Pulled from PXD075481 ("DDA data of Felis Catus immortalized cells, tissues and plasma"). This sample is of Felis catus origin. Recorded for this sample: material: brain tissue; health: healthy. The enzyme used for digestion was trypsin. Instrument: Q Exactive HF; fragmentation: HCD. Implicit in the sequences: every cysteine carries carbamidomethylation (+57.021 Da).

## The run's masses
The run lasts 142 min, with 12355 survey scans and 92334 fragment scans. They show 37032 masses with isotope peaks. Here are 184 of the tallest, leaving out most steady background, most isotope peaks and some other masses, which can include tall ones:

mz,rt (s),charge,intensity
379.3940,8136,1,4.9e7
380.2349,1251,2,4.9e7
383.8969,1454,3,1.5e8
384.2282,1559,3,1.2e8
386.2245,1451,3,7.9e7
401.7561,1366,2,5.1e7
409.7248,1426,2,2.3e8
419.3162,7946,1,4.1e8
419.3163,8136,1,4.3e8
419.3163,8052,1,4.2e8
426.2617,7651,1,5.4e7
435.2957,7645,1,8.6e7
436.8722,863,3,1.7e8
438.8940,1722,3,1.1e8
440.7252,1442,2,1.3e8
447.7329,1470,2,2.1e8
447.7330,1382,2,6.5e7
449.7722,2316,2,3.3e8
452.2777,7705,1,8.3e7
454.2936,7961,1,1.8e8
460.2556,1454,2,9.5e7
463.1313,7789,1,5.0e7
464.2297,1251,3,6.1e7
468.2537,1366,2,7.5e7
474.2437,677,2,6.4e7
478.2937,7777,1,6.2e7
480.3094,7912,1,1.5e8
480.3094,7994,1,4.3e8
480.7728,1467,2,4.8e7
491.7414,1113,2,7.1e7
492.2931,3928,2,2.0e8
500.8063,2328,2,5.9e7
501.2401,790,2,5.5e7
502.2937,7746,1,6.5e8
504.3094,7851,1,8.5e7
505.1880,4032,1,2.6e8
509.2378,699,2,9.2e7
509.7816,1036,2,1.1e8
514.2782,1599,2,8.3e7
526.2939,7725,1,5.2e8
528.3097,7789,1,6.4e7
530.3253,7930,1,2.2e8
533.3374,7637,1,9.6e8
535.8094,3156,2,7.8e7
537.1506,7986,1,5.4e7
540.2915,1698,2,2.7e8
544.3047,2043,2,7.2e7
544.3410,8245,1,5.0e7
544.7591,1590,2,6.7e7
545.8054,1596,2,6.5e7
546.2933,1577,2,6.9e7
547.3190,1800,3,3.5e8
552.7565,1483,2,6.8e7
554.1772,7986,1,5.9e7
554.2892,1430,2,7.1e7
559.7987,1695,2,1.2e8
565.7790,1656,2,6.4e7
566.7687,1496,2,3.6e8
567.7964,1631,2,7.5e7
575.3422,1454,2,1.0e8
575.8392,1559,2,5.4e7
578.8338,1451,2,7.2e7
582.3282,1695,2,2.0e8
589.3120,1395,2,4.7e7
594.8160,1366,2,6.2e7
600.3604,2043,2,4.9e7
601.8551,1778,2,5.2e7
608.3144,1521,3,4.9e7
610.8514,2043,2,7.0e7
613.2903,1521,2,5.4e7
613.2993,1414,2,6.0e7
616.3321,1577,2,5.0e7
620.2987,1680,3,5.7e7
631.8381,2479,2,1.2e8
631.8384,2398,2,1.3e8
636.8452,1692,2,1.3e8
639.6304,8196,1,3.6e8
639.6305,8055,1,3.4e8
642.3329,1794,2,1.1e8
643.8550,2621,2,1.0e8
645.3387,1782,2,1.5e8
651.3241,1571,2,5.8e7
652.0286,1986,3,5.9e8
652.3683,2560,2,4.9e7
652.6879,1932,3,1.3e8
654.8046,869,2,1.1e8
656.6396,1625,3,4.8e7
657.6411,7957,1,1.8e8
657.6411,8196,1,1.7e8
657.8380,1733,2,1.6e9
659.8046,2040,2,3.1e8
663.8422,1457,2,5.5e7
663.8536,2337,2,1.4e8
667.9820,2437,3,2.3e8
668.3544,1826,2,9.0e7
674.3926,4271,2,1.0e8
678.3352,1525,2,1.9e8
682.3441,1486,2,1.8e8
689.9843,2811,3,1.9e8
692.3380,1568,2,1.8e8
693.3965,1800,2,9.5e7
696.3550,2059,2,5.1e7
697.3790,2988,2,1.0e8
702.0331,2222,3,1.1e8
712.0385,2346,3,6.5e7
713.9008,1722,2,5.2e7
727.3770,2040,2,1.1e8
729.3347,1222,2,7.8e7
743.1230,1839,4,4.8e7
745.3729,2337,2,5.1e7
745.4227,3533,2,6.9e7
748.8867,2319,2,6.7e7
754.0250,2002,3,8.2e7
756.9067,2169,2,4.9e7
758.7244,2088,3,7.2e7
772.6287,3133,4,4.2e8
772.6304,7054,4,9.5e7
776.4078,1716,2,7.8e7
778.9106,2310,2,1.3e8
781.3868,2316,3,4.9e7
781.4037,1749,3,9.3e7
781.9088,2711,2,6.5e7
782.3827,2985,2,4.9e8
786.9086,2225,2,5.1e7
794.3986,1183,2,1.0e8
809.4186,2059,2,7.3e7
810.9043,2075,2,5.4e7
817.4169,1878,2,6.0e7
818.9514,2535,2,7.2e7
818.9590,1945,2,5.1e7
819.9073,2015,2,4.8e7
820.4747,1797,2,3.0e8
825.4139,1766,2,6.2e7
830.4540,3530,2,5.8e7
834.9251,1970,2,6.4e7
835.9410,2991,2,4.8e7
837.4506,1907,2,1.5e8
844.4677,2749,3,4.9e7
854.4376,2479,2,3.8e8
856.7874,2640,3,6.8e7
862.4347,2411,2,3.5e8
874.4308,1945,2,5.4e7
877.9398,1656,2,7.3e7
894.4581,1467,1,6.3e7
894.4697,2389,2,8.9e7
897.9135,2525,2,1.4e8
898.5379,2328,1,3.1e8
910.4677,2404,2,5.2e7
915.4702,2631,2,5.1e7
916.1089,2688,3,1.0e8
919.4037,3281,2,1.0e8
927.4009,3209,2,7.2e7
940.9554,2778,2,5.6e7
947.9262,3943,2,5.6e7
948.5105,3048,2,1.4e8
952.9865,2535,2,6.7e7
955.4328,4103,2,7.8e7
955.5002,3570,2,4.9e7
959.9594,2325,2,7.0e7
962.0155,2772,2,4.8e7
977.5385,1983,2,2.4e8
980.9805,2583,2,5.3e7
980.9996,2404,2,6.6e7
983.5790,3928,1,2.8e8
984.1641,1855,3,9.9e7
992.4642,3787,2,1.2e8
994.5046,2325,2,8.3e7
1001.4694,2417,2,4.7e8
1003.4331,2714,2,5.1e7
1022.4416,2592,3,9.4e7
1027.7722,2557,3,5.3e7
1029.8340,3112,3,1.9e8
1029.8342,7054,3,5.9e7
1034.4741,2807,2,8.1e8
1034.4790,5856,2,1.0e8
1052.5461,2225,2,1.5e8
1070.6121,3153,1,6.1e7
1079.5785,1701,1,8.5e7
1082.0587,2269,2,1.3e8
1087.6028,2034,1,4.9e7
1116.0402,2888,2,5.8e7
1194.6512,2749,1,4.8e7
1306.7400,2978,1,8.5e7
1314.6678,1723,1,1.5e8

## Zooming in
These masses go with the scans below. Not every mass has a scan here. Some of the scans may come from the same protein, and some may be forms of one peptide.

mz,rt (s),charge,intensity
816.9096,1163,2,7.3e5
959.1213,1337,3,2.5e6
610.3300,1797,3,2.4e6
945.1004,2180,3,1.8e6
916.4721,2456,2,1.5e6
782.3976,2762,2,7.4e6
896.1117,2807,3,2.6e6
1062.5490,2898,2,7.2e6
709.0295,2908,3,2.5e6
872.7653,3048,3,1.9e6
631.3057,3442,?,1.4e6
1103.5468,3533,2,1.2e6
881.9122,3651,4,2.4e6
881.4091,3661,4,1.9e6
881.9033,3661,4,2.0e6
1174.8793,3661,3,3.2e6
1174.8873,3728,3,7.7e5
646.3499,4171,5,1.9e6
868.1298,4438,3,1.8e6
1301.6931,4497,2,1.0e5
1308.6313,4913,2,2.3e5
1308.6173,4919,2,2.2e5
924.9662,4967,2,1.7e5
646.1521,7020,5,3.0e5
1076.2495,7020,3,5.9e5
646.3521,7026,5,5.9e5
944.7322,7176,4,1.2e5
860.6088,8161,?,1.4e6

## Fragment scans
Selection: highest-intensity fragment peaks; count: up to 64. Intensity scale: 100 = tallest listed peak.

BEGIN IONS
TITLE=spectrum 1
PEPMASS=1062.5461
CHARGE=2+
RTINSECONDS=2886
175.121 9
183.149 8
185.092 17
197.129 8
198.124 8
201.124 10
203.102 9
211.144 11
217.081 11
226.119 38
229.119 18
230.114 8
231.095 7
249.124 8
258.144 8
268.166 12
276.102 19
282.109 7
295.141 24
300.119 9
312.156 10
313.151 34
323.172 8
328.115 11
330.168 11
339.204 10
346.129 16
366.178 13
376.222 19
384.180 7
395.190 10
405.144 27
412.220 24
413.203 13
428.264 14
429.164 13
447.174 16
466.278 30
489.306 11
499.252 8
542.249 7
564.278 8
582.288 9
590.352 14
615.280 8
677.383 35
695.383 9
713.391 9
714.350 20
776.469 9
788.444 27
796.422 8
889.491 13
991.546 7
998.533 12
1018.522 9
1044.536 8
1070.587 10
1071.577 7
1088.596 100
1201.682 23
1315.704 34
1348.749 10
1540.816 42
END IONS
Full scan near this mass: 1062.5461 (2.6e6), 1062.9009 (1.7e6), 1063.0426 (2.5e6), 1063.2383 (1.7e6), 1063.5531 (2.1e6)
Peaks accounted for:
- a2, 201.124
- b2, 229.119
- y2-NH3, 258.144
- PSQ-H2O internal, 295.141
- b3-H2O, 312.156
- PSQ internal, 313.151
- b3, 330.168
- y3, 376.222
- PSQV internal, 412.220
- b4-H2O, 413.203
- DTTE internal, 447.174
- y4, 489.306
- PSQVS internal, 499.252
- b5-H2O, 542.249
- y5, 590.352
- y6, 677.383
- y9, 991.546
- y10-H2O, 1070.587
- y10-NH3, 1071.577
- y10, 1088.596
- y11, 1201.682
- y12, 1348.749
Proposed sequence: LDTTEDTFLPSQVSTLTQK
Probability correct: 0.99
From: Reticulon (RTN4, A0ABI7VS56)
Probable second peptide in the scan: M[+15.9949]QEPLVPVAAPLPQSAPQPSLETPPQPPPR, charge 3, m/z 1062.56; its peaks: y1 175.121, b2 276.102, b3 405.144, y4 466.278, b5 615.280, b6 714.350, y7 788.444, y8 889.491, y12 1315.704, y14 1540.816

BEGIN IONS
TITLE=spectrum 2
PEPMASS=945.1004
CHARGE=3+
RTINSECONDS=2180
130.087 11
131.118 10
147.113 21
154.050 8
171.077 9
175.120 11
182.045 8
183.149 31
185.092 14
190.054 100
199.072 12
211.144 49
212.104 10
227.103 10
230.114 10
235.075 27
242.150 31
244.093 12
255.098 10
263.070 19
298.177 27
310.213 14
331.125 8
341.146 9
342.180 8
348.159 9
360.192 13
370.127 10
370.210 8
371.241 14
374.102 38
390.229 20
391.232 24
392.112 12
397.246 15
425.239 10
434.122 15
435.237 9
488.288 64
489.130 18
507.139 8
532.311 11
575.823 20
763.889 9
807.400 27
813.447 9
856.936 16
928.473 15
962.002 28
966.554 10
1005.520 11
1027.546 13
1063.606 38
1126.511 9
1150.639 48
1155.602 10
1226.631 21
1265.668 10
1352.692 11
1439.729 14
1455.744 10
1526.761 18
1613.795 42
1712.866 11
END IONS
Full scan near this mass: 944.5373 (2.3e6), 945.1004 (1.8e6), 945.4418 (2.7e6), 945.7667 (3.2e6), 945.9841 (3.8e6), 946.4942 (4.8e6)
Peaks accounted for:
- y1-NH3, 130.087
- y1, 147.113
- PL-CO internal, 183.149
- SP internal, 185.092
- b1, 190.054
- PL internal, 211.144
- DM[+15.9949]-CO internal, 235.075
- DQ internal, 244.093
- b2-CH4SO, 255.098
- DM[+15.9949] internal, 263.070
- SPL internal, 298.177
- PLV internal, 310.213
- DQS internal, 331.125
- PPF internal, 342.180
- b3-CH4SO, 370.127
- EDM[+15.9949]-H2O internal, 374.102
- y3, 391.232
- EDM[+15.9949] internal, 392.112
- SPLV internal, 397.246
- b3, 434.122
- y4, 488.288
- EDM[+15.9949]D internal, 507.139
- y9^2, 532.311
- y10^2, 575.823
- y14^2, 763.889
- y15^2, 807.400
- y16^2, 856.936
- y18^2, 962.002
- y8, 966.554
- y19^2, 1005.520
- y9, 1063.606
- y10, 1150.639
- y11, 1265.668
- y12, 1352.692
- y13, 1439.729
- y14, 1526.761
- y15, 1613.795
- y16, 1712.866
Proposed sequence: [+42.0106]-M[+15.9949]EDM[+15.9949]DQSPLVSSSSDSPPRPQPPFK
Probability correct: 0.99
From: Reticulon (RTN4, A0ABI7VS56)

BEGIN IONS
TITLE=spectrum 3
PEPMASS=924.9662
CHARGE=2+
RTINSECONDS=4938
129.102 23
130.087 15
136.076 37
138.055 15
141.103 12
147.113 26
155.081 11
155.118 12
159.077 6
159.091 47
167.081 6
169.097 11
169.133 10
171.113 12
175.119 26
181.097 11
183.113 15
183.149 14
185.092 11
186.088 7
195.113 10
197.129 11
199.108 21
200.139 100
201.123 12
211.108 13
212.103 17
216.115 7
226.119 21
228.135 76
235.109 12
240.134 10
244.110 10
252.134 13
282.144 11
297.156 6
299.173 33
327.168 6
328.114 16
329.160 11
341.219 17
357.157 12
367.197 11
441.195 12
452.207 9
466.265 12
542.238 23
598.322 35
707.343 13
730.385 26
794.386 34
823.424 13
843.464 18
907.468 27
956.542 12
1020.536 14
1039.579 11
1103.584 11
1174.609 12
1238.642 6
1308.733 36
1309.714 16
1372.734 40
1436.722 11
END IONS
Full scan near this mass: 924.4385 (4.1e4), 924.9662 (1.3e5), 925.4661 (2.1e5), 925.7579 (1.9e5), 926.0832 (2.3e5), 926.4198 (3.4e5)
Peaks accounted for:
- y1, 175.119
- a2, 200.139
- b2-NH3, 211.108
- b2, 228.135
- b3-NH3, 282.144
- b3, 299.173
- y6, 707.343
- y7-CH4SO, 730.385
- y7, 794.386
- y8-CH4SO, 843.464
- y8, 907.468
- y9, 1020.536
- y10-CH4SO, 1103.584
- y11, 1238.642
- y13-CH4SO, 1372.734
- y13, 1436.722
Proposed sequence: NIANPTAM[+15.9949]LLSASNM[+15.9949]LR
Probability correct: 0.99
From: Isocitrate dehydrogenase [NAD] subunit, mitochondrial (IDH3B, A0ABI7Z059)

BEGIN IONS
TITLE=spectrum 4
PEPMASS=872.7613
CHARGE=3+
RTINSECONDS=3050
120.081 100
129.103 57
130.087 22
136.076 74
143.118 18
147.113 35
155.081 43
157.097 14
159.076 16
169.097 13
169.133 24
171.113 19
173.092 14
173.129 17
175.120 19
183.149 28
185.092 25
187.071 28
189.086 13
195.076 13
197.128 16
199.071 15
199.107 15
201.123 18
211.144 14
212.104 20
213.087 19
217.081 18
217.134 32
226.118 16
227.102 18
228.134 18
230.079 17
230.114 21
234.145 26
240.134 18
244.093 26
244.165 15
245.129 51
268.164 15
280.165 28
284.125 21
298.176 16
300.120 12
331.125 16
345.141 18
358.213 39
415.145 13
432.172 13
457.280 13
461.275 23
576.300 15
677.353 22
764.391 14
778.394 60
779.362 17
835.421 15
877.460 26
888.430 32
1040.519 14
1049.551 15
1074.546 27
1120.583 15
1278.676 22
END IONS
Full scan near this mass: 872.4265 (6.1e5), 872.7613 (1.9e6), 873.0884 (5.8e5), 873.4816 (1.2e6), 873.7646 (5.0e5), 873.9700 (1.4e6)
Peaks accounted for:
- immonium F, 120.081
- y1-H2O, 129.103
- y1-NH3, 130.087
- immonium Y, 136.076
- y1, 147.113
- b2, 159.076
- y2, 234.145
- QDS internal, 331.125
- TQD internal, 345.141
- PFL internal, 358.213
- TQDS internal, 432.172
- PFLV internal, 457.280
- y4, 461.275
- y5, 576.300
- y6, 677.353
- y7, 778.394
- y8, 877.460
- y9, 1040.519
Proposed sequence: ASNPFLVATQDSETDYVTTDNLSK
Probability correct: 0.90
From: Reticulon (RTN4, A0ABI7VS56)

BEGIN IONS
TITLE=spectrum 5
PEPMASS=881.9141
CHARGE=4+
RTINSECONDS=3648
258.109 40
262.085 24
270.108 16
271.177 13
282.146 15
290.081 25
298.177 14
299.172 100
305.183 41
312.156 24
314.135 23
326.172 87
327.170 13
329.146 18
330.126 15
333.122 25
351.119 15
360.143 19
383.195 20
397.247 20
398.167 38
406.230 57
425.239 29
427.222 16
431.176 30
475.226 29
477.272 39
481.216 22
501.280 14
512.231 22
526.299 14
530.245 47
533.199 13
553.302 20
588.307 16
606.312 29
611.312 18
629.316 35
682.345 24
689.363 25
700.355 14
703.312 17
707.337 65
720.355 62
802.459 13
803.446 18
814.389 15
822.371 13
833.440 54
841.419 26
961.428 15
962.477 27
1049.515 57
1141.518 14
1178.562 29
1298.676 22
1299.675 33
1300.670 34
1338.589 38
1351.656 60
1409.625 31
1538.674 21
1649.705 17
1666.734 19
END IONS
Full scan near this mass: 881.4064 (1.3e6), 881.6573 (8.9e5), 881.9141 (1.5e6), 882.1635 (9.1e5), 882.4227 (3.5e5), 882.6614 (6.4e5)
Peaks accounted for:
- QE internal, 258.109
- NM[+15.9949] internal, 262.085
- CE internal, 290.081
- y3, 305.183
- b3-H2O, 312.156
- TPD internal, 314.135
- PDL internal, 326.172
- QEA internal, 329.146
- ANM[+15.9949] internal, 333.122
- TEE internal, 360.143
- y4, 406.230
- PDLV internal, 425.239
- LTPD internal, 427.222
- TEEA internal, 431.176
- y5, 477.272
- b5-H2O, 512.231
- b5, 530.245
- PDLVQ internal, 553.302
- y6-H2O, 588.307
- y6, 606.312
- b6-H2O, 611.312
- b6, 629.316
- b7-H2O, 682.345
- b7, 700.355
- y7, 720.355
- b8, 814.389
- y8, 833.440
- b9, 961.428
- y9, 962.477
- y10, 1049.515
- y11, 1178.562
- y12, 1338.589
- y13, 1409.625
- y14, 1538.674
- y15-NH3, 1649.705
- y15, 1666.734
Proposed sequence: VTEEAVANM[+15.9949]AEGLTPDLVQEACESELNEATGTK as its M+2 isotope
Probability correct: 0.95
From: Reticulon (RTN4, A0ABI7VS56)

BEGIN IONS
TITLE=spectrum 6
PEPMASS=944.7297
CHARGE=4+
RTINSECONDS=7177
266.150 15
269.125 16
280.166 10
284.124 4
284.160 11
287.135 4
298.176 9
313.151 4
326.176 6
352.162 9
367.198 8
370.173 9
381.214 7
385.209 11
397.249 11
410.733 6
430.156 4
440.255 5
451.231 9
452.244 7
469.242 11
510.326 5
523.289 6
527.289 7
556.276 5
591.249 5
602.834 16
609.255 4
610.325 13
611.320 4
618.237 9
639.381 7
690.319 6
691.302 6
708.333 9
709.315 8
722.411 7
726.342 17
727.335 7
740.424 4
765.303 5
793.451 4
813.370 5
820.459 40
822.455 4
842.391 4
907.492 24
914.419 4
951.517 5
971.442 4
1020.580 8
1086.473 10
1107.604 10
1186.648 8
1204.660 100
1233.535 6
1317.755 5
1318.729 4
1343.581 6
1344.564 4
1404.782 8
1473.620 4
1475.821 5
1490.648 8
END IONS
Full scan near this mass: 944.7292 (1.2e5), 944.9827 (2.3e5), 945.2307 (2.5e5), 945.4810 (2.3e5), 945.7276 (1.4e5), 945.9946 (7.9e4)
Peaks accounted for:
- PSV-H2O internal, 266.150
- PGN internal, 269.125
- SLP-H2O internal, 280.166
- PSV internal, 284.160
- TGQ internal, 287.135
- SLP internal, 298.176
- PGNT internal, 370.173
- y3, 381.214
- SLPS internal, 385.209
- PSVL internal, 397.249
- y8^2, 410.733
- GQED internal, 430.156
- PLSAA internal, 440.255
- y4, 452.244
- PGNTV internal, 469.242
- y5, 523.289
- PGNTVS internal, 556.276
- y12^2, 602.834
- b6-H2O, 609.255
- y6, 610.325
- b7-H2O, 708.333
- b7-NH3, 709.315
- b7, 726.342
- b8, 813.370
- y8, 820.459
- y9, 907.492
- b9, 914.419
- b10, 971.442
- y10, 1020.580
- y11, 1107.604
- y12-H2O, 1186.648
- y12, 1204.660
- y13, 1317.755
- b13, 1343.581
- y14, 1404.782
- b14-NH3, 1473.620
- y15, 1475.821
- b14, 1490.648
Proposed sequence: EQPGNTVSTGQEDFPSVLLETAASLPSLSPLSAASFK
Probability correct: 0.99
From: Reticulon (RTN4, A0ABI7VS56)

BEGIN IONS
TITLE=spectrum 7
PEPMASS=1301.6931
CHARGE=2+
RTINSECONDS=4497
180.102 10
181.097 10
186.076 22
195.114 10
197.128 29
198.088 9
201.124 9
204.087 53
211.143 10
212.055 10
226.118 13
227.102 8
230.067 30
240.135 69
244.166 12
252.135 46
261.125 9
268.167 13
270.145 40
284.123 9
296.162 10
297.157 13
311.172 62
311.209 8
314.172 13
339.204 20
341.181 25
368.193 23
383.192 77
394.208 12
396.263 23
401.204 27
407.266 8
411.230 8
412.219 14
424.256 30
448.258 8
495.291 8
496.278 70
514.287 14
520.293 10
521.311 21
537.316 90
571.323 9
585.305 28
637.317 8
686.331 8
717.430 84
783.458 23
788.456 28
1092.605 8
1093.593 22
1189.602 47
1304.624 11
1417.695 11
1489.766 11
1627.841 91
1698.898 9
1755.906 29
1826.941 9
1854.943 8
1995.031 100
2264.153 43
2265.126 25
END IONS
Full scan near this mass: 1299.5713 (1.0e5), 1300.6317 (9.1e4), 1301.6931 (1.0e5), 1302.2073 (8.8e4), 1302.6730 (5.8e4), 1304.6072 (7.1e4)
Peaks accounted for:
- GAP internal, 226.118
- b3, 240.135
- PTA-H2O internal, 252.135
- APV internal, 268.167
- PTA internal, 270.145
- PAAG internal, 297.157
- APAA internal, 311.172
- a4, 311.209
- b4, 339.204
- TAPA internal, 341.181
- PAAGA internal, 368.193
- y5-NH3, 520.293
- y5, 537.316
- y7, 783.458
- y11, 1189.602
- y12, 1304.624
- y13, 1417.695
- y15, 1627.841
- y16, 1698.898
- y17, 1755.906
- y18, 1826.941
- y20, 1995.031
- y23, 2264.153
Proposed sequence: AAPVPTAPAAGAPLLDFGSDFVPPAPR
Probability correct: 0.90
From: Reticulon (RTN4, A0ABI7VS56)

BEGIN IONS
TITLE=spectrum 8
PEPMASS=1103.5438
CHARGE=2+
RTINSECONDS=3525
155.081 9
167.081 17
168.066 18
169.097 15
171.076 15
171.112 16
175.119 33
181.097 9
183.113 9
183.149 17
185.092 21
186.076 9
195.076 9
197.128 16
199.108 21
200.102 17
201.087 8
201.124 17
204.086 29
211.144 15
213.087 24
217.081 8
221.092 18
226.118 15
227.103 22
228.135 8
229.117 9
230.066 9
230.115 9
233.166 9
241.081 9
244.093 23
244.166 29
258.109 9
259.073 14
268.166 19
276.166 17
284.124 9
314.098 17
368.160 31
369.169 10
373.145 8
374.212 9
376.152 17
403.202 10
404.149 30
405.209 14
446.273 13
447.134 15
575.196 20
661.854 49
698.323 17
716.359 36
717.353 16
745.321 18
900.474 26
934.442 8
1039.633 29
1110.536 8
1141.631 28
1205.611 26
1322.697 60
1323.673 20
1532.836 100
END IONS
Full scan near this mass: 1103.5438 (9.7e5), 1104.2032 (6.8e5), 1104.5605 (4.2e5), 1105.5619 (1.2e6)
Peaks accounted for:
- y1, 175.119
- y2, 276.166
- b3-H2O, 314.098
- y3, 405.209
- b4, 447.134
- b5, 575.196
- y12^2, 661.854
- y6, 716.359
- y8, 900.474
- y12, 1322.697
- y14, 1532.836
Proposed sequence: DSEDQVPLPPLDALPVDETR
Probability correct: 0.90
From: FERM domain-containing protein (EPB41L1, A0ABI7ZQX0)

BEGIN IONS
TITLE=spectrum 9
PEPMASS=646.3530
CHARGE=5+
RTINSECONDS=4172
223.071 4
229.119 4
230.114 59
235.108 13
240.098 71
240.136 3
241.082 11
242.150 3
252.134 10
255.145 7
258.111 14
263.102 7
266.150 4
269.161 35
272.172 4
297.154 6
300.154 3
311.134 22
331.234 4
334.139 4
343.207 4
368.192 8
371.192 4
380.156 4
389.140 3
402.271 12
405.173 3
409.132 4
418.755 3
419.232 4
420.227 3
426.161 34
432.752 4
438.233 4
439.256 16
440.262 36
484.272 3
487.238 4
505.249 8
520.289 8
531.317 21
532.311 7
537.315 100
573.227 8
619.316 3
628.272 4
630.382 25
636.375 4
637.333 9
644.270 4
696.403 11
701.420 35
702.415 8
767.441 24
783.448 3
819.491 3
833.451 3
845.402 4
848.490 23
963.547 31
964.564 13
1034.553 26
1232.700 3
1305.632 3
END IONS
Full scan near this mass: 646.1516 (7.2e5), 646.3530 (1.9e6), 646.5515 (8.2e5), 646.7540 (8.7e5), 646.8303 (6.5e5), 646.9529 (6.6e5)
Peaks accounted for:
- SAA internal, 230.114
- PAA internal, 240.136
- AGL internal, 242.150
- y2-NH3, 255.145
- PPA internal, 266.150
- y5^2, 269.161
- y2, 272.172
- PAAG internal, 297.154
- y3, 343.207
- PAAGA internal, 368.192
- b10^2, 432.752
- PTAPA internal, 438.233
- PLLD internal, 439.256
- y4, 440.262
- y5-NH3, 520.289
- y5, 537.315
- y6, 636.375
- b8, 696.403
- b9, 767.441
- y7, 783.448
- b14, 1232.700
Proposed sequence: KPAAGLSAAPVPTAPAAGAPLLDFGSDFVPPAPR as its M+1 isotope
Probability correct: 0.90
From: Reticulon (RTN4, A0ABI7VS56)

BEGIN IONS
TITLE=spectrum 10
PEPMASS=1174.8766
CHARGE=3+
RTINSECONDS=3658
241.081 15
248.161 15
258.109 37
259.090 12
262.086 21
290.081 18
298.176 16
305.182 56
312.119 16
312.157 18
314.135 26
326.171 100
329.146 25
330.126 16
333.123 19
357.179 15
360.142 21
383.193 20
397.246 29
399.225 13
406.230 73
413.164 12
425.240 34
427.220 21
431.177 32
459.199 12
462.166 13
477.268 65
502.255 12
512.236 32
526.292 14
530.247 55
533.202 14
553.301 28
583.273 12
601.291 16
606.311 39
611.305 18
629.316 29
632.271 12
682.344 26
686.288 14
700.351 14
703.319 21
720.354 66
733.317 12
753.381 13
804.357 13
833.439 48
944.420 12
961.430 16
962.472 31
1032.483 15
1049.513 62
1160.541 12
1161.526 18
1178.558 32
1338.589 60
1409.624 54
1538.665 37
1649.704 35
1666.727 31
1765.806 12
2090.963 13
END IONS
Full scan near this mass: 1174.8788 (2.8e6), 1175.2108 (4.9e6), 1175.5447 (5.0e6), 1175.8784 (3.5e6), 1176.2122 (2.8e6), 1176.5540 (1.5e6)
Peaks accounted for:
- y2, 248.161
- QE internal, 258.109
- NM[+15.9949] internal, 262.086
- CE internal, 290.081
- y3, 305.182
- b3-H2O, 312.157
- TPD internal, 314.135
- PDL internal, 326.171
- QEA internal, 329.146
- ANM[+15.9949] internal, 333.123
- VQE internal, 357.179
- TEE internal, 360.142
- y4, 406.230
- PDLV internal, 425.240
- LTPD internal, 427.220
- TEEA internal, 431.177
- NM[+15.9949]AE internal, 462.166
- y5, 477.268
- a5, 502.255
- b5-H2O, 512.236
- b5, 530.247
- PDLVQ internal, 553.301
- y6, 606.311
- b6-H2O, 611.305
- b6, 629.316
- b7-H2O, 682.344
- b7, 700.351
- y7, 720.354
- y8, 833.439
- b9, 961.430
- y9, 962.472
- y10, 1049.513
- y11-H2O, 1160.541
- y11, 1178.558
- y12, 1338.589
- y13, 1409.624
- y14, 1538.665
- y15-NH3, 1649.704
- y15, 1666.727
- y16, 1765.806
- y19, 2090.963
Proposed sequence: VTEEAVANM[+15.9949]AEGLTPDLVQEACESELNEATGTK
Probability correct: 0.99
From: Reticulon (RTN4, A0ABI7VS56)

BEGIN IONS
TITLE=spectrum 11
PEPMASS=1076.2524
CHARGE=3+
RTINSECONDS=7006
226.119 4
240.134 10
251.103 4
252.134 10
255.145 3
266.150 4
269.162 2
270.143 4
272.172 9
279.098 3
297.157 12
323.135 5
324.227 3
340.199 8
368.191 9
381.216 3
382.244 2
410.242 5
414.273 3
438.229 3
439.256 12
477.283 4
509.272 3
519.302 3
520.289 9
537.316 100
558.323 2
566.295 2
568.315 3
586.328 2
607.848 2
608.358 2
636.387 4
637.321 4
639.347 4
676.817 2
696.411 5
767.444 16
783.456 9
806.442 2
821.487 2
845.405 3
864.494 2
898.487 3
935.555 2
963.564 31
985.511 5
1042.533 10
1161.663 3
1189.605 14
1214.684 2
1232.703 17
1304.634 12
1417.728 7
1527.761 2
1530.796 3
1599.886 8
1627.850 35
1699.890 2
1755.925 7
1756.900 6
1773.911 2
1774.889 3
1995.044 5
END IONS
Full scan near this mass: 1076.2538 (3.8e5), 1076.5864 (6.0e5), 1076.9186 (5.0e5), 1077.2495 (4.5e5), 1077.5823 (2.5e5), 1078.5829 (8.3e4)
Compared with scan 7, this peptide measures about 624.36 Da heavier. Shared peaks include scan 7's y5, y7, y11, y12, y15, y17 and y20. Moved by the same mass: that scan's b3 to 864.494 (b10 here), b4 to 963.564 (b11 here).
Peaks accounted for:
- GAP internal, 226.119
- PAA internal, 240.134
- PTA-H2O internal, 252.134
- y2-NH3, 255.145
- PPA internal, 266.150
- y5^2, 269.162
- PTA internal, 270.143
- y2, 272.172
- PAAG internal, 297.157
- PLL internal, 324.227
- b8-NH3^2, 340.199
- PAAGA internal, 368.191
- PAAGL internal, 410.242
- PLLD internal, 439.256
- PTAPAA internal, 509.272
- y5-NH3, 520.289
- y5, 537.316
- PLLDF internal, 586.328
- b14-H2O^2, 607.848
- y6, 636.387
- b8, 696.411
- b9, 767.444
- y7, 783.456
- b10, 864.494
- y8, 898.487
- b11, 963.564
- y9, 985.511
- y10, 1042.533
- b13, 1161.663
- y11, 1189.605
- b14-H2O, 1214.684
- b14, 1232.703
- y12, 1304.634
- y13, 1417.728
- y14, 1530.796
- b19, 1599.886
- y15, 1627.850
- y17, 1755.925
- y20, 1995.044
Proposed sequence: KPAAGLSAAPVPTAPAAGAPLLDFGSDFVPPAPR
Probability correct: 0.99
From: Reticulon (RTN4, A0ABI7VS56)

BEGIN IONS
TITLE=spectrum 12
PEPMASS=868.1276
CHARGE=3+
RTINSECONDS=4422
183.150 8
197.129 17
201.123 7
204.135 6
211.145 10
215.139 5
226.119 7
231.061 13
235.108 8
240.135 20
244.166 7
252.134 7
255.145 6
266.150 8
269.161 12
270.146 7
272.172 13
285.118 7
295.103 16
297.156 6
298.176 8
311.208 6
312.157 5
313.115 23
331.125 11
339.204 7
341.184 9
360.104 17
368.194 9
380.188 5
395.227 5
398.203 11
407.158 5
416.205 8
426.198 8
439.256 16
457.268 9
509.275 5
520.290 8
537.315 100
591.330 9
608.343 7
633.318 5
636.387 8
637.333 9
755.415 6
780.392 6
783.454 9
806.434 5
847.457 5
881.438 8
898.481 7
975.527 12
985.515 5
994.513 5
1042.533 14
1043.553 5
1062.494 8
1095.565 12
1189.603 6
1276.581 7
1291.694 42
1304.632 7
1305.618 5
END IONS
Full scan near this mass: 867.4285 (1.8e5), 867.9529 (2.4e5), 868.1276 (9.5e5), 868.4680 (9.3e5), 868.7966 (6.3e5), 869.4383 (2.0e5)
The same neutral mass as scan 7, in a different charge state. Recurring here: that scan's b3, b4, y5, y7, y11 and y12.
Peaks accounted for:
- GAP internal, 226.119
- b3, 240.135
- PTA-H2O internal, 252.134
- y2-NH3, 255.145
- PPA internal, 266.150
- y5^2, 269.161
- PTA internal, 270.146
- y2, 272.172
- PAAG internal, 297.156
- VPT internal, 298.176
- a4, 311.208
- b4, 339.204
- TAPA internal, 341.184
- PAAGA internal, 368.194
- DFGS internal, 407.158
- PLLD internal, 439.256
- PTAPAA internal, 509.275
- y5-NH3, 520.290
- y5, 537.315
- b7, 608.343
- y6, 636.387
- y7, 783.454
- y8, 898.481
- b12, 975.527
- y9, 985.515
- y10, 1042.533
- y11, 1189.603
- y12, 1304.632
Proposed sequence: AAPVPTAPAAGAPLLDFGSDFVPPAPR
Probability correct: 0.99
From: Reticulon (RTN4, A0ABI7VS56)

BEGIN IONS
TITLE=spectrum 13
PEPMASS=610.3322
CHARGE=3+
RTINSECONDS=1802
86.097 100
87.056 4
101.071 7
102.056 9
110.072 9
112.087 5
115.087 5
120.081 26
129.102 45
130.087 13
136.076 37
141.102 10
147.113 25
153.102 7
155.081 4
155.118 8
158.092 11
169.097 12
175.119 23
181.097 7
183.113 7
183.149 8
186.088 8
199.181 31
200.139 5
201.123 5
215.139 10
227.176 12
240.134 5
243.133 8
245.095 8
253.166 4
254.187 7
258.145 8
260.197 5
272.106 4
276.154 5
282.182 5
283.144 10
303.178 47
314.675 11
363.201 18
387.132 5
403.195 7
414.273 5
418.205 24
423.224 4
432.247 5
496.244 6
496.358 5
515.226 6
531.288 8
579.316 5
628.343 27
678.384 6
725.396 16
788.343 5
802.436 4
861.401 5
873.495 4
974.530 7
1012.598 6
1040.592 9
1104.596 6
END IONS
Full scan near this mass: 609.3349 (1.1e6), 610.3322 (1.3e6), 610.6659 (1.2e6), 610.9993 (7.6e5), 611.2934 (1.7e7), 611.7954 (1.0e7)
Peaks accounted for:
- immonium L/I, 86.097
- immonium N, 87.056
- a1, 101.071
- immonium R-NH3, 112.087
- y1-H2O, 129.102
- y1-NH3, 130.087
- y1, 147.113
- b8^2, 363.201
- b8, 725.396
- y15^2, 802.436
- y9-CH4SO, 1040.592
- y9, 1104.596
Proposed sequence: QPSGGGLKTNRPRVM[+15.9949]SK
Probability correct: 0.30
From: Potassium inwardly rectifying channel subfamily J member 15 (KCNJ15, A0ABI7Z8P6), if the peptide is right

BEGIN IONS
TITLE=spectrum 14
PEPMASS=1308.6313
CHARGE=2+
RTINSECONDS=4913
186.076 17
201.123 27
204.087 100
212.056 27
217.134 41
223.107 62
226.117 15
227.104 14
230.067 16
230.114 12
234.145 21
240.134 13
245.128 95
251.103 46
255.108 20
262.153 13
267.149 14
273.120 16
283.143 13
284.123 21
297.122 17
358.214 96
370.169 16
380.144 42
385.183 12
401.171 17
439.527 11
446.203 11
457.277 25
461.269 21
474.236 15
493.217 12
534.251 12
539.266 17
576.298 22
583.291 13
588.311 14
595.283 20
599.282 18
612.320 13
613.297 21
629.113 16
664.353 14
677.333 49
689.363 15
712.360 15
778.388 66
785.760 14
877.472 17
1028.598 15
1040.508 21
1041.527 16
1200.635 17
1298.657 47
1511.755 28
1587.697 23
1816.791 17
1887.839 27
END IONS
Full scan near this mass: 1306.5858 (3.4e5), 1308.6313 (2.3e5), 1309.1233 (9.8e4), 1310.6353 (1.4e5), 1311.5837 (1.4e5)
Same neutral mass as scan 4, in a different charge state, but 31 min later. Recurring here: scan 4's y2, y4, y5, y7, y8 and y9.
Peaks accounted for:
- y2, 234.145
- a3, 245.128
- b3-H2O, 255.108
- b3, 273.120
- PFL internal, 358.214
- b4, 370.169
- TDY internal, 380.144
- SNPF internal, 446.203
- PFLV internal, 457.277
- y4, 461.269
- y5, 576.298
- b6-H2O, 612.320
- b6-NH3, 613.297
- b7-NH3, 712.360
- y7, 778.388
- y8, 877.472
- y9, 1040.508
- y14, 1587.697
- y16, 1816.791
- y17, 1887.839
Proposed sequence: ASNPFLVATQDSETDYVTTDNLSK
Probability correct: 0.90
From: Reticulon (RTN4, A0ABI7VS56)

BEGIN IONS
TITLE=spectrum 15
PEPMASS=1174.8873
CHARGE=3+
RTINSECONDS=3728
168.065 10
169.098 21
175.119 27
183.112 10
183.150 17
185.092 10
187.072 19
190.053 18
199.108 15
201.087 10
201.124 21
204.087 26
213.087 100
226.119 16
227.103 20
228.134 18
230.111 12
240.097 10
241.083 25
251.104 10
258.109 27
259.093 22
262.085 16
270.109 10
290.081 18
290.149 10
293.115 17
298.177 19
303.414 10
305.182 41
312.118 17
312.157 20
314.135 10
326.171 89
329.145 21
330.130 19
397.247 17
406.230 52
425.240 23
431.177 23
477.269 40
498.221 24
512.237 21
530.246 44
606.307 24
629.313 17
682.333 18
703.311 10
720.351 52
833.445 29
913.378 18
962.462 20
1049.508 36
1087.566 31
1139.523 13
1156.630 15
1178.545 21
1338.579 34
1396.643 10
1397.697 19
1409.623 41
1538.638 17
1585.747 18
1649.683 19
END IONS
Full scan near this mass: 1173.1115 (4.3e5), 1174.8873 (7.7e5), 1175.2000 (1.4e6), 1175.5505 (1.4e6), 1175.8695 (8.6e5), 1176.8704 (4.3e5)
Same precursor as scan 10. Recurring here: that scan's y6, y7, y8, y9, y10, y11, y12 and y13.
Peaks accounted for:
- b2-H2O, 183.112
- b2, 201.124
- ATG internal, 230.111
- AEG-H2O internal, 240.097
- AEG internal, 258.109
- y3, 305.182
- EEA-H2O internal, 312.118
- b3-H2O, 312.157
- TPD internal, 314.135
- PDL internal, 326.171
- QEA internal, 329.145
- EEA internal, 330.130
- y4, 406.230
- PDLV internal, 425.240
- TEEA internal, 431.177
- y5, 477.269
- b5-H2O, 512.237
- b5, 530.246
- y6, 606.307
- b6, 629.313
- b7-H2O, 682.333
- y7, 720.351
- y8, 833.445
- y9, 962.462
- y10, 1049.508
- y11, 1178.545
- y12, 1338.579
- y13, 1409.623
- y15-NH3, 1649.683
Proposed sequence: VTEEAVANM[+15.9949]AEGLTPDLVQEACESELNEATGTK
Probability correct: 0.90
From: Reticulon (RTN4, A0ABI7VS56)

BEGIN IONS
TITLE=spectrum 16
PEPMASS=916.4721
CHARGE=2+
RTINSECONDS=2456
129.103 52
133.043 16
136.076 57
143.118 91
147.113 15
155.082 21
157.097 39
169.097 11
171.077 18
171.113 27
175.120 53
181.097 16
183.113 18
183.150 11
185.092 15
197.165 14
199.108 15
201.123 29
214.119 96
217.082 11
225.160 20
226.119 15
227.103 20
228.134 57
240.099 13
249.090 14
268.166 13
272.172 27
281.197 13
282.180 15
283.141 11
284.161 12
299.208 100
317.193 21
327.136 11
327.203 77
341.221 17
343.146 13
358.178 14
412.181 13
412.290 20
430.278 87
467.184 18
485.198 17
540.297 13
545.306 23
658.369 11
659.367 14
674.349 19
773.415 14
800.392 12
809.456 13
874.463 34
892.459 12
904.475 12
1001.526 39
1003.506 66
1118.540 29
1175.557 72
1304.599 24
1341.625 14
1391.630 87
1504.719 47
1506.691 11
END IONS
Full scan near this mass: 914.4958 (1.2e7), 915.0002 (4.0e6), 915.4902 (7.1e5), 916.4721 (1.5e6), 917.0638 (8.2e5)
Peaks accounted for:
- y1, 175.120
- b2-NH3, 183.113
- y9, 1118.540
- y10, 1175.557
- y11, 1304.599
- y12, 1391.630
- y13, 1504.719
Proposed sequence: KAQLSEGKDQENSELR
Probability correct: 0.90
From: Centriolin (CNTRL, A0ABI7X2U6)

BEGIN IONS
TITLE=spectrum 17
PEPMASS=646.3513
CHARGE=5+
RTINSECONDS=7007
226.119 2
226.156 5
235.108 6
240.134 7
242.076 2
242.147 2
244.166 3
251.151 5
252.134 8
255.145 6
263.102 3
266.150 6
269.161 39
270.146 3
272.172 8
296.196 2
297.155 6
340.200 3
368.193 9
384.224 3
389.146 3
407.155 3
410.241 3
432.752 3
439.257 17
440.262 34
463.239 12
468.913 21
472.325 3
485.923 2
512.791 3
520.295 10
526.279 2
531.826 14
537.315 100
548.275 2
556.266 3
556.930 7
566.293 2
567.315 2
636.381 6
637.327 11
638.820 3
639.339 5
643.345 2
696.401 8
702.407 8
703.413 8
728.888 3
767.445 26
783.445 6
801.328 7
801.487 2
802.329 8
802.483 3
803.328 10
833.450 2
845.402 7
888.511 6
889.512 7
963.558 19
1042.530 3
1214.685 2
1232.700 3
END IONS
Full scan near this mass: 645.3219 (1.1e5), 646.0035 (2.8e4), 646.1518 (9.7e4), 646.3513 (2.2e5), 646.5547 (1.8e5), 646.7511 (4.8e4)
Peaks accounted for:
- GAP internal, 226.119
- b2, 226.156
- DF-CO internal, 235.108
- PAA internal, 240.134
- PTA-H2O internal, 252.134
- y2-NH3, 255.145
- DF internal, 263.102
- PPA internal, 266.150
- y5^2, 269.161
- PTA internal, 270.146
- y2, 272.172
- PAAG internal, 297.155
- PAAGA internal, 368.193
- b9^2, 384.224
- DFGS internal, 407.155
- PAAGL internal, 410.241
- b10^2, 432.752
- PLLD internal, 439.257
- y4, 440.262
- y5-NH3, 520.295
- y5, 537.315
- y6, 636.381
- PLLDFG internal, 643.345
- b8, 696.401
- b9, 767.445
- y7, 783.445
- b11, 963.558
- y10, 1042.530
- b14-H2O, 1214.685
- b14, 1232.700
Proposed sequence: KPAAGLSAAPVPTAPAAGAPLLDFGSDFVPPAPR as its M+1 isotope
Probability correct: 0.90
From: Reticulon (RTN4, A0ABI7VS56)

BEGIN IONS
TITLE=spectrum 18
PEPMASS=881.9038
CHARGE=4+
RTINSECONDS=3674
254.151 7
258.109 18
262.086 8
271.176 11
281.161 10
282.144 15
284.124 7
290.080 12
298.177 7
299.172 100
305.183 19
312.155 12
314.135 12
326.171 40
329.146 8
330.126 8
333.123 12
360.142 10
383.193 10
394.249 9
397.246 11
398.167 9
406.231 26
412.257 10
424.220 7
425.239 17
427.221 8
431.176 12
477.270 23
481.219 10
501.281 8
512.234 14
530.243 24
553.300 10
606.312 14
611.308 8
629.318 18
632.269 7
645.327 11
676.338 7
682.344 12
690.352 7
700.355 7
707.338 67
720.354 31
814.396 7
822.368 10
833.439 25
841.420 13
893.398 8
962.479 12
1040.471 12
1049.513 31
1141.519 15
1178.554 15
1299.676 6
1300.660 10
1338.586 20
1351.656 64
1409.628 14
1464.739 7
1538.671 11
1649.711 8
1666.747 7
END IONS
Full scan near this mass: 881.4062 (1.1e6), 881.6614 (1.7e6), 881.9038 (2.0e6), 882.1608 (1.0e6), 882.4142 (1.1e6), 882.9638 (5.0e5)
Peaks accounted for:
- AEG internal, 258.109
- y3, 305.183
- b3-H2O, 312.155
- TPD internal, 314.135
- PDL internal, 326.171
- QEA internal, 329.146
- ANM[+15.9949] internal, 333.123
- TEE internal, 360.142
- y4, 406.231
- PDLV internal, 425.239
- LTPD internal, 427.221
- TEEA internal, 431.176
- y5, 477.270
- b5-H2O, 512.234
- b5, 530.243
- PDLVQ internal, 553.300
- y6, 606.312
- b6-H2O, 611.308
- b6, 629.318
- b7-H2O, 682.344
- b7, 700.355
- y7, 720.354
- b8, 814.396
- y8, 833.439
- y9, 962.479
- y10, 1049.513
- y11, 1178.554
- y12, 1338.586
- y13, 1409.628
- y14, 1538.671
- y15-NH3, 1649.711
Proposed sequence: VTEEAVANM[+15.9949]AEGLTPDLVQEACESELNEATGTK as its M+2 isotope
Probability correct: 0.85
Alternatives: VTEEAVANM[+15.9949]AEGLTPDLVQ[+0.9840]EACESELNEATGTK as its M+1 isotope (0.10)
The 1 Da shift has two readings: isotope or deamidation.
From: Reticulon (RTN4, A0ABI7VS56)

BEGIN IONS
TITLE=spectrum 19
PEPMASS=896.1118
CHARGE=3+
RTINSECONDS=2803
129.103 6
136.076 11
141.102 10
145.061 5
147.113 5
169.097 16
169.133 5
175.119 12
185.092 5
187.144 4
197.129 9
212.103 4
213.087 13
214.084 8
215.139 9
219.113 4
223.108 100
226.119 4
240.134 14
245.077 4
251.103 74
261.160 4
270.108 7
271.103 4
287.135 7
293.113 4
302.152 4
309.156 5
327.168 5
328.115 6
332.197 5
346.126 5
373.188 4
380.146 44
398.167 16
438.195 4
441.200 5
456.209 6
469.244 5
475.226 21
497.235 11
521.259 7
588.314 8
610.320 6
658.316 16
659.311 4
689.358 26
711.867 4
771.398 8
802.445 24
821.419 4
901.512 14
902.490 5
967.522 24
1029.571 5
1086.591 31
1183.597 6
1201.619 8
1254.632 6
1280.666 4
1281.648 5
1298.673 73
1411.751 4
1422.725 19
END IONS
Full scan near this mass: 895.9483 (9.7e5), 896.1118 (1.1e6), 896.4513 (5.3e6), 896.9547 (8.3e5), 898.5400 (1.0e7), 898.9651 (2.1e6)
Peaks accounted for:
- y1-H2O, 129.103
- b2, 145.061
- y1, 147.113
- b3-H2O, 214.084
- b4-H2O, 271.103
- y5, 521.259
- y6, 658.316
- y14^2, 711.867
- y7, 771.398
- y9, 967.522
- y11, 1183.597
- y12, 1254.632
- y14, 1422.725
Proposed sequence: GSSGSVDETLFALPAASEPVIHSSAEK
Probability correct: 0.90
From: Reticulon (RTN4, A0ABI7VS56)

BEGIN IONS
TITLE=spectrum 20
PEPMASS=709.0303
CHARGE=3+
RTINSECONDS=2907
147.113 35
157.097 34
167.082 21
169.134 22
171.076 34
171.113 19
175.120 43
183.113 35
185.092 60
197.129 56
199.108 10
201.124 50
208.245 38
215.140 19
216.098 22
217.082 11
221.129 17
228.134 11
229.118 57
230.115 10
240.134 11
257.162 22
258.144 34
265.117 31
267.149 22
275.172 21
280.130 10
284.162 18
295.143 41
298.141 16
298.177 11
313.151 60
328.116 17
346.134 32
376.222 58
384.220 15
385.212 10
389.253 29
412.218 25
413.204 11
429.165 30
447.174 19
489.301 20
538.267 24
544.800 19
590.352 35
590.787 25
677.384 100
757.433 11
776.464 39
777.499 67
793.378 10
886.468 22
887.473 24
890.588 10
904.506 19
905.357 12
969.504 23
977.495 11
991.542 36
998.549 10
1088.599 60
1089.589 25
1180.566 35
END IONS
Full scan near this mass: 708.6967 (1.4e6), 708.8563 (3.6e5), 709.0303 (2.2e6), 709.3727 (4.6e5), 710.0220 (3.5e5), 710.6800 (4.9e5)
Peaks accounted for:
- y1, 147.113
- a2, 201.124
- b2, 229.118
- y2-H2O, 257.162
- y2-NH3, 258.144
- y2, 275.172
- PSQ-H2O internal, 295.143
- LPS internal, 298.177
- PSQ internal, 313.151
- y3, 376.222
- PSQV internal, 412.218
- b4-H2O, 413.204
- DTTE internal, 447.174
- y4, 489.301
- y10^2, 544.800
- y5, 590.352
- y6, 677.384
- y8-NH3, 887.473
- y8, 904.506
- y9, 991.542
- y10, 1088.599
Proposed sequence: LDTTEDTFLPSQVSTLTQK as its M+1 isotope
Probability correct: 0.99
From: Reticulon (RTN4, A0ABI7VS56)

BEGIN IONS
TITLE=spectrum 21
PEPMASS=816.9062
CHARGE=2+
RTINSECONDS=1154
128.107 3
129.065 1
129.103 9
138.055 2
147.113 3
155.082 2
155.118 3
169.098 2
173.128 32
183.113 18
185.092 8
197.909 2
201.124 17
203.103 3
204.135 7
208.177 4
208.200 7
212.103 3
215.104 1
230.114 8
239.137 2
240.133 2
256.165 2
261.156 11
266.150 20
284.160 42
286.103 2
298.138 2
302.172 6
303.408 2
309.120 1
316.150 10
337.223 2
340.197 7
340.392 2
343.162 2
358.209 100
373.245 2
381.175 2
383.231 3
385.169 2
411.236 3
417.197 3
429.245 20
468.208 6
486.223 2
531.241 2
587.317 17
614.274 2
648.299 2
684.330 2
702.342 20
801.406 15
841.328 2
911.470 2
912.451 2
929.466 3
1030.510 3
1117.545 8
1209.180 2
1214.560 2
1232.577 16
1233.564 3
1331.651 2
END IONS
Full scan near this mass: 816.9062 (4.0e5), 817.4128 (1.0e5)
Peaks accounted for:
- y1-H2O, 129.103
- y1, 147.113
- PG internal, 155.082
- AP internal, 169.098
- a2, 173.128
- b2-H2O, 183.113
- TT-H2O internal, 185.092
- b2, 201.124
- TT internal, 203.103
- y2, 204.135
- PGG internal, 212.103
- VD internal, 215.104
- TQ internal, 230.114
- y3, 261.156
- b3-H2O, 284.160
- TVD-H2O internal, 298.138
- b3, 302.172
- TVD internal, 316.150
- y4-H2O, 340.197
- y8-NH3^2, 343.162
- y4, 358.209
- b4-H2O, 383.231
- TTVD internal, 417.197
- y5, 429.245
- y7, 587.317
- y8-H2O, 684.330
- y8, 702.342
- y9, 801.406
- y10-H2O, 911.470
- y10-NH3, 912.451
- y10, 929.466
- y11, 1030.510
- y12, 1117.545
- y13-H2O, 1214.560
- y13, 1232.577
- y14, 1331.651
Proposed sequence: VTTVDSTQVDGTAPGGK
Probability correct: 0.99
From: FERM domain-containing protein (EPB41L1, A0ABI7ZQX0)

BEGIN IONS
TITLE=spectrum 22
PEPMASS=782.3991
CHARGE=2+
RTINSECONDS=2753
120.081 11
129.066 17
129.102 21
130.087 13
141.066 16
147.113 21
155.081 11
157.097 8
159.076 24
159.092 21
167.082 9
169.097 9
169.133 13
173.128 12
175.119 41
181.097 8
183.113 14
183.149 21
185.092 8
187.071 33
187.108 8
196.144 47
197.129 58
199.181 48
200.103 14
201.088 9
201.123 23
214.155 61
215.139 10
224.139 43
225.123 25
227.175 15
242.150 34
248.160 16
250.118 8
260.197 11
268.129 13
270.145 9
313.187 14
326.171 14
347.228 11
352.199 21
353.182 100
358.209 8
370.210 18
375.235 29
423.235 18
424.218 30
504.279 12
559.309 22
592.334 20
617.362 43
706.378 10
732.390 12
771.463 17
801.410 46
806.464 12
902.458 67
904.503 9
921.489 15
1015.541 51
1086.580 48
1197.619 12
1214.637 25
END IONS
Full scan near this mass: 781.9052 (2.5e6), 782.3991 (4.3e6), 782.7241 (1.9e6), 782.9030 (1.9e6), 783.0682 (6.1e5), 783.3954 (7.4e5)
Peaks accounted for:
- immonium F, 120.081
- y1-H2O, 129.102
- y1-NH3, 130.087
- b2-H2O, 141.066
- y1, 147.113
- b2, 159.076
- y2, 260.197
- y3, 347.228
- y5, 559.309
- y6, 706.378
Proposed sequence: TGSDADLVVFPDSLK
Probability correct: 0.90
From: 2'-5' oligoadenylate synthase (OAS2, A0ABI7Y4I1)

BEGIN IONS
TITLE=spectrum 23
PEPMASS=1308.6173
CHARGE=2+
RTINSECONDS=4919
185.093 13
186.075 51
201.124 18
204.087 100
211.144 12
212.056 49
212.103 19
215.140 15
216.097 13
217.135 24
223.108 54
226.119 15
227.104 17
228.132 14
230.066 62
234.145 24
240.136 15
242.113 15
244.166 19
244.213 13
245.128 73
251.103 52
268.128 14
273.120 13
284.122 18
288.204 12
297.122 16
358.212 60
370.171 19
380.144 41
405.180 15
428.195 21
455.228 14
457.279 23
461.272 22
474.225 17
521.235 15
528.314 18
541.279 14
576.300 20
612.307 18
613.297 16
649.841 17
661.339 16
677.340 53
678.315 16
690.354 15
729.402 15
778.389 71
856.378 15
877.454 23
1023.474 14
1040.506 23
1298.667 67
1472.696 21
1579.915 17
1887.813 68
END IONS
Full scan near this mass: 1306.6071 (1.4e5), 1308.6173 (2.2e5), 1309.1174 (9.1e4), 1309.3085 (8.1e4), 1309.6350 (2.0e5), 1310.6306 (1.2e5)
Same precursor as scan 14 and at about the same time. Recurring here: scan 14's b4, y2, y4, y5, y7, y8, y9 and y17.
Peaks accounted for:
- y2, 234.145
- a3, 245.128
- b3, 273.120
- PFL internal, 358.212
- b4, 370.171
- TDY internal, 380.144
- PFLV internal, 457.279
- y4, 461.272
- PFLVA internal, 528.314
- y5, 576.300
- b6-H2O, 612.307
- b6-NH3, 613.297
- y6, 677.340
- b7, 729.402
- y7, 778.389
- y8, 877.454
- y9, 1040.506
- y13, 1472.696
- y17, 1887.813
Proposed sequence: ASNPFLVATQDSETDYVTTDNLSK
Probability correct: 0.90
From: Reticulon (RTN4, A0ABI7VS56)

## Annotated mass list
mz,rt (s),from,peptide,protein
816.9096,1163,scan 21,VTTVDSTQVDGTAPGGK,EPB41L1
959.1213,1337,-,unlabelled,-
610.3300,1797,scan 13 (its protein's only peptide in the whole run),QPSGGGLKTNRPRVM[+15.9949]SK (only a guess),"KCNJ15, if the peptide is right (rests on one peptide)"
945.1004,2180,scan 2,[+42.0106]-M[+15.9949]EDM[+15.9949]DQSPLVSSSSDSPPRPQPPFK,RTN4
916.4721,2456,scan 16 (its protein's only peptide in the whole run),KAQLSEGKDQENSELR,CNTRL (rests on one peptide)
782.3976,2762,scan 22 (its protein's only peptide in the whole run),TGSDADLVVFPDSLK,OAS2 (rests on one peptide)
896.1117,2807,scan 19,GSSGSVDETLFALPAASEPVIHSSAEK,RTN4
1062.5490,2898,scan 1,LDTTEDTFLPSQVSTLTQK,RTN4
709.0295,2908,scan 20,LDTTEDTFLPSQVSTLTQK as its M+1 isotope,RTN4
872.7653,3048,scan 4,ASNPFLVATQDSETDYVTTDNLSK,RTN4
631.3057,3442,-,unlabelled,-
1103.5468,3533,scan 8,DSEDQVPLPPLDALPVDETR,EPB41L1
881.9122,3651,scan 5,VTEEAVANM[+15.9949]AEGLTPDLVQEACESELNEATGTK as its M+2 isotope,RTN4
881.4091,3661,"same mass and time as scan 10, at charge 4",VTEEAVANM[+15.9949]AEGLTPDLVQEACESELNEATGTK,RTN4
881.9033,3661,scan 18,VTEEAVANM[+15.9949]AEGLTPDLVQEACESELNEATGTK as its M+2 isotope,RTN4
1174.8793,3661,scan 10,VTEEAVANM[+15.9949]AEGLTPDLVQEACESELNEATGTK,RTN4
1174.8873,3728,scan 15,VTEEAVANM[+15.9949]AEGLTPDLVQEACESELNEATGTK,RTN4
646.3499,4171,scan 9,KPAAGLSAAPVPTAPAAGAPLLDFGSDFVPPAPR as its M+1 isotope,RTN4
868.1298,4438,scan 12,AAPVPTAPAAGAPLLDFGSDFVPPAPR,RTN4
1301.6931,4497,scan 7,AAPVPTAPAAGAPLLDFGSDFVPPAPR,RTN4
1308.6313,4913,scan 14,ASNPFLVATQDSETDYVTTDNLSK,RTN4
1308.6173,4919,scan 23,ASNPFLVATQDSETDYVTTDNLSK,RTN4
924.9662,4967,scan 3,NIANPTAM[+15.9949]LLSASNM[+15.9949]LR,IDH3B
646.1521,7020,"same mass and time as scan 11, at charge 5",KPAAGLSAAPVPTAPAAGAPLLDFGSDFVPPAPR,RTN4
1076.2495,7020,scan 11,KPAAGLSAAPVPTAPAAGAPLLDFGSDFVPPAPR,RTN4
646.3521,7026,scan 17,KPAAGLSAAPVPTAPAAGAPLLDFGSDFVPPAPR as its M+1 isotope,RTN4
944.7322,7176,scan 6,EQPGNTVSTGQEDFPSVLLETAASLPSLSPLSAASFK,RTN4
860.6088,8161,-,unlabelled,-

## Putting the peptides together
- Scans 1, 2, 4, 5, 6, 7, 9, 10, 11, 12, 14, 15, 17, 18, 19, 20 and 23: 8 peptides of Reticulon (RTN4, A0ABI7VS56). These scans cover residues 1-25, 59-92, 181-207, 213-249, 513-569 and 808-826 of its 1190 residues.
- Scans 8 and 21: 2 peptides of FERM domain-containing protein (EPB41L1, A0ABI7ZQX0). These scans cover residues 807-826 and 1452-1468 of its 1611 residues.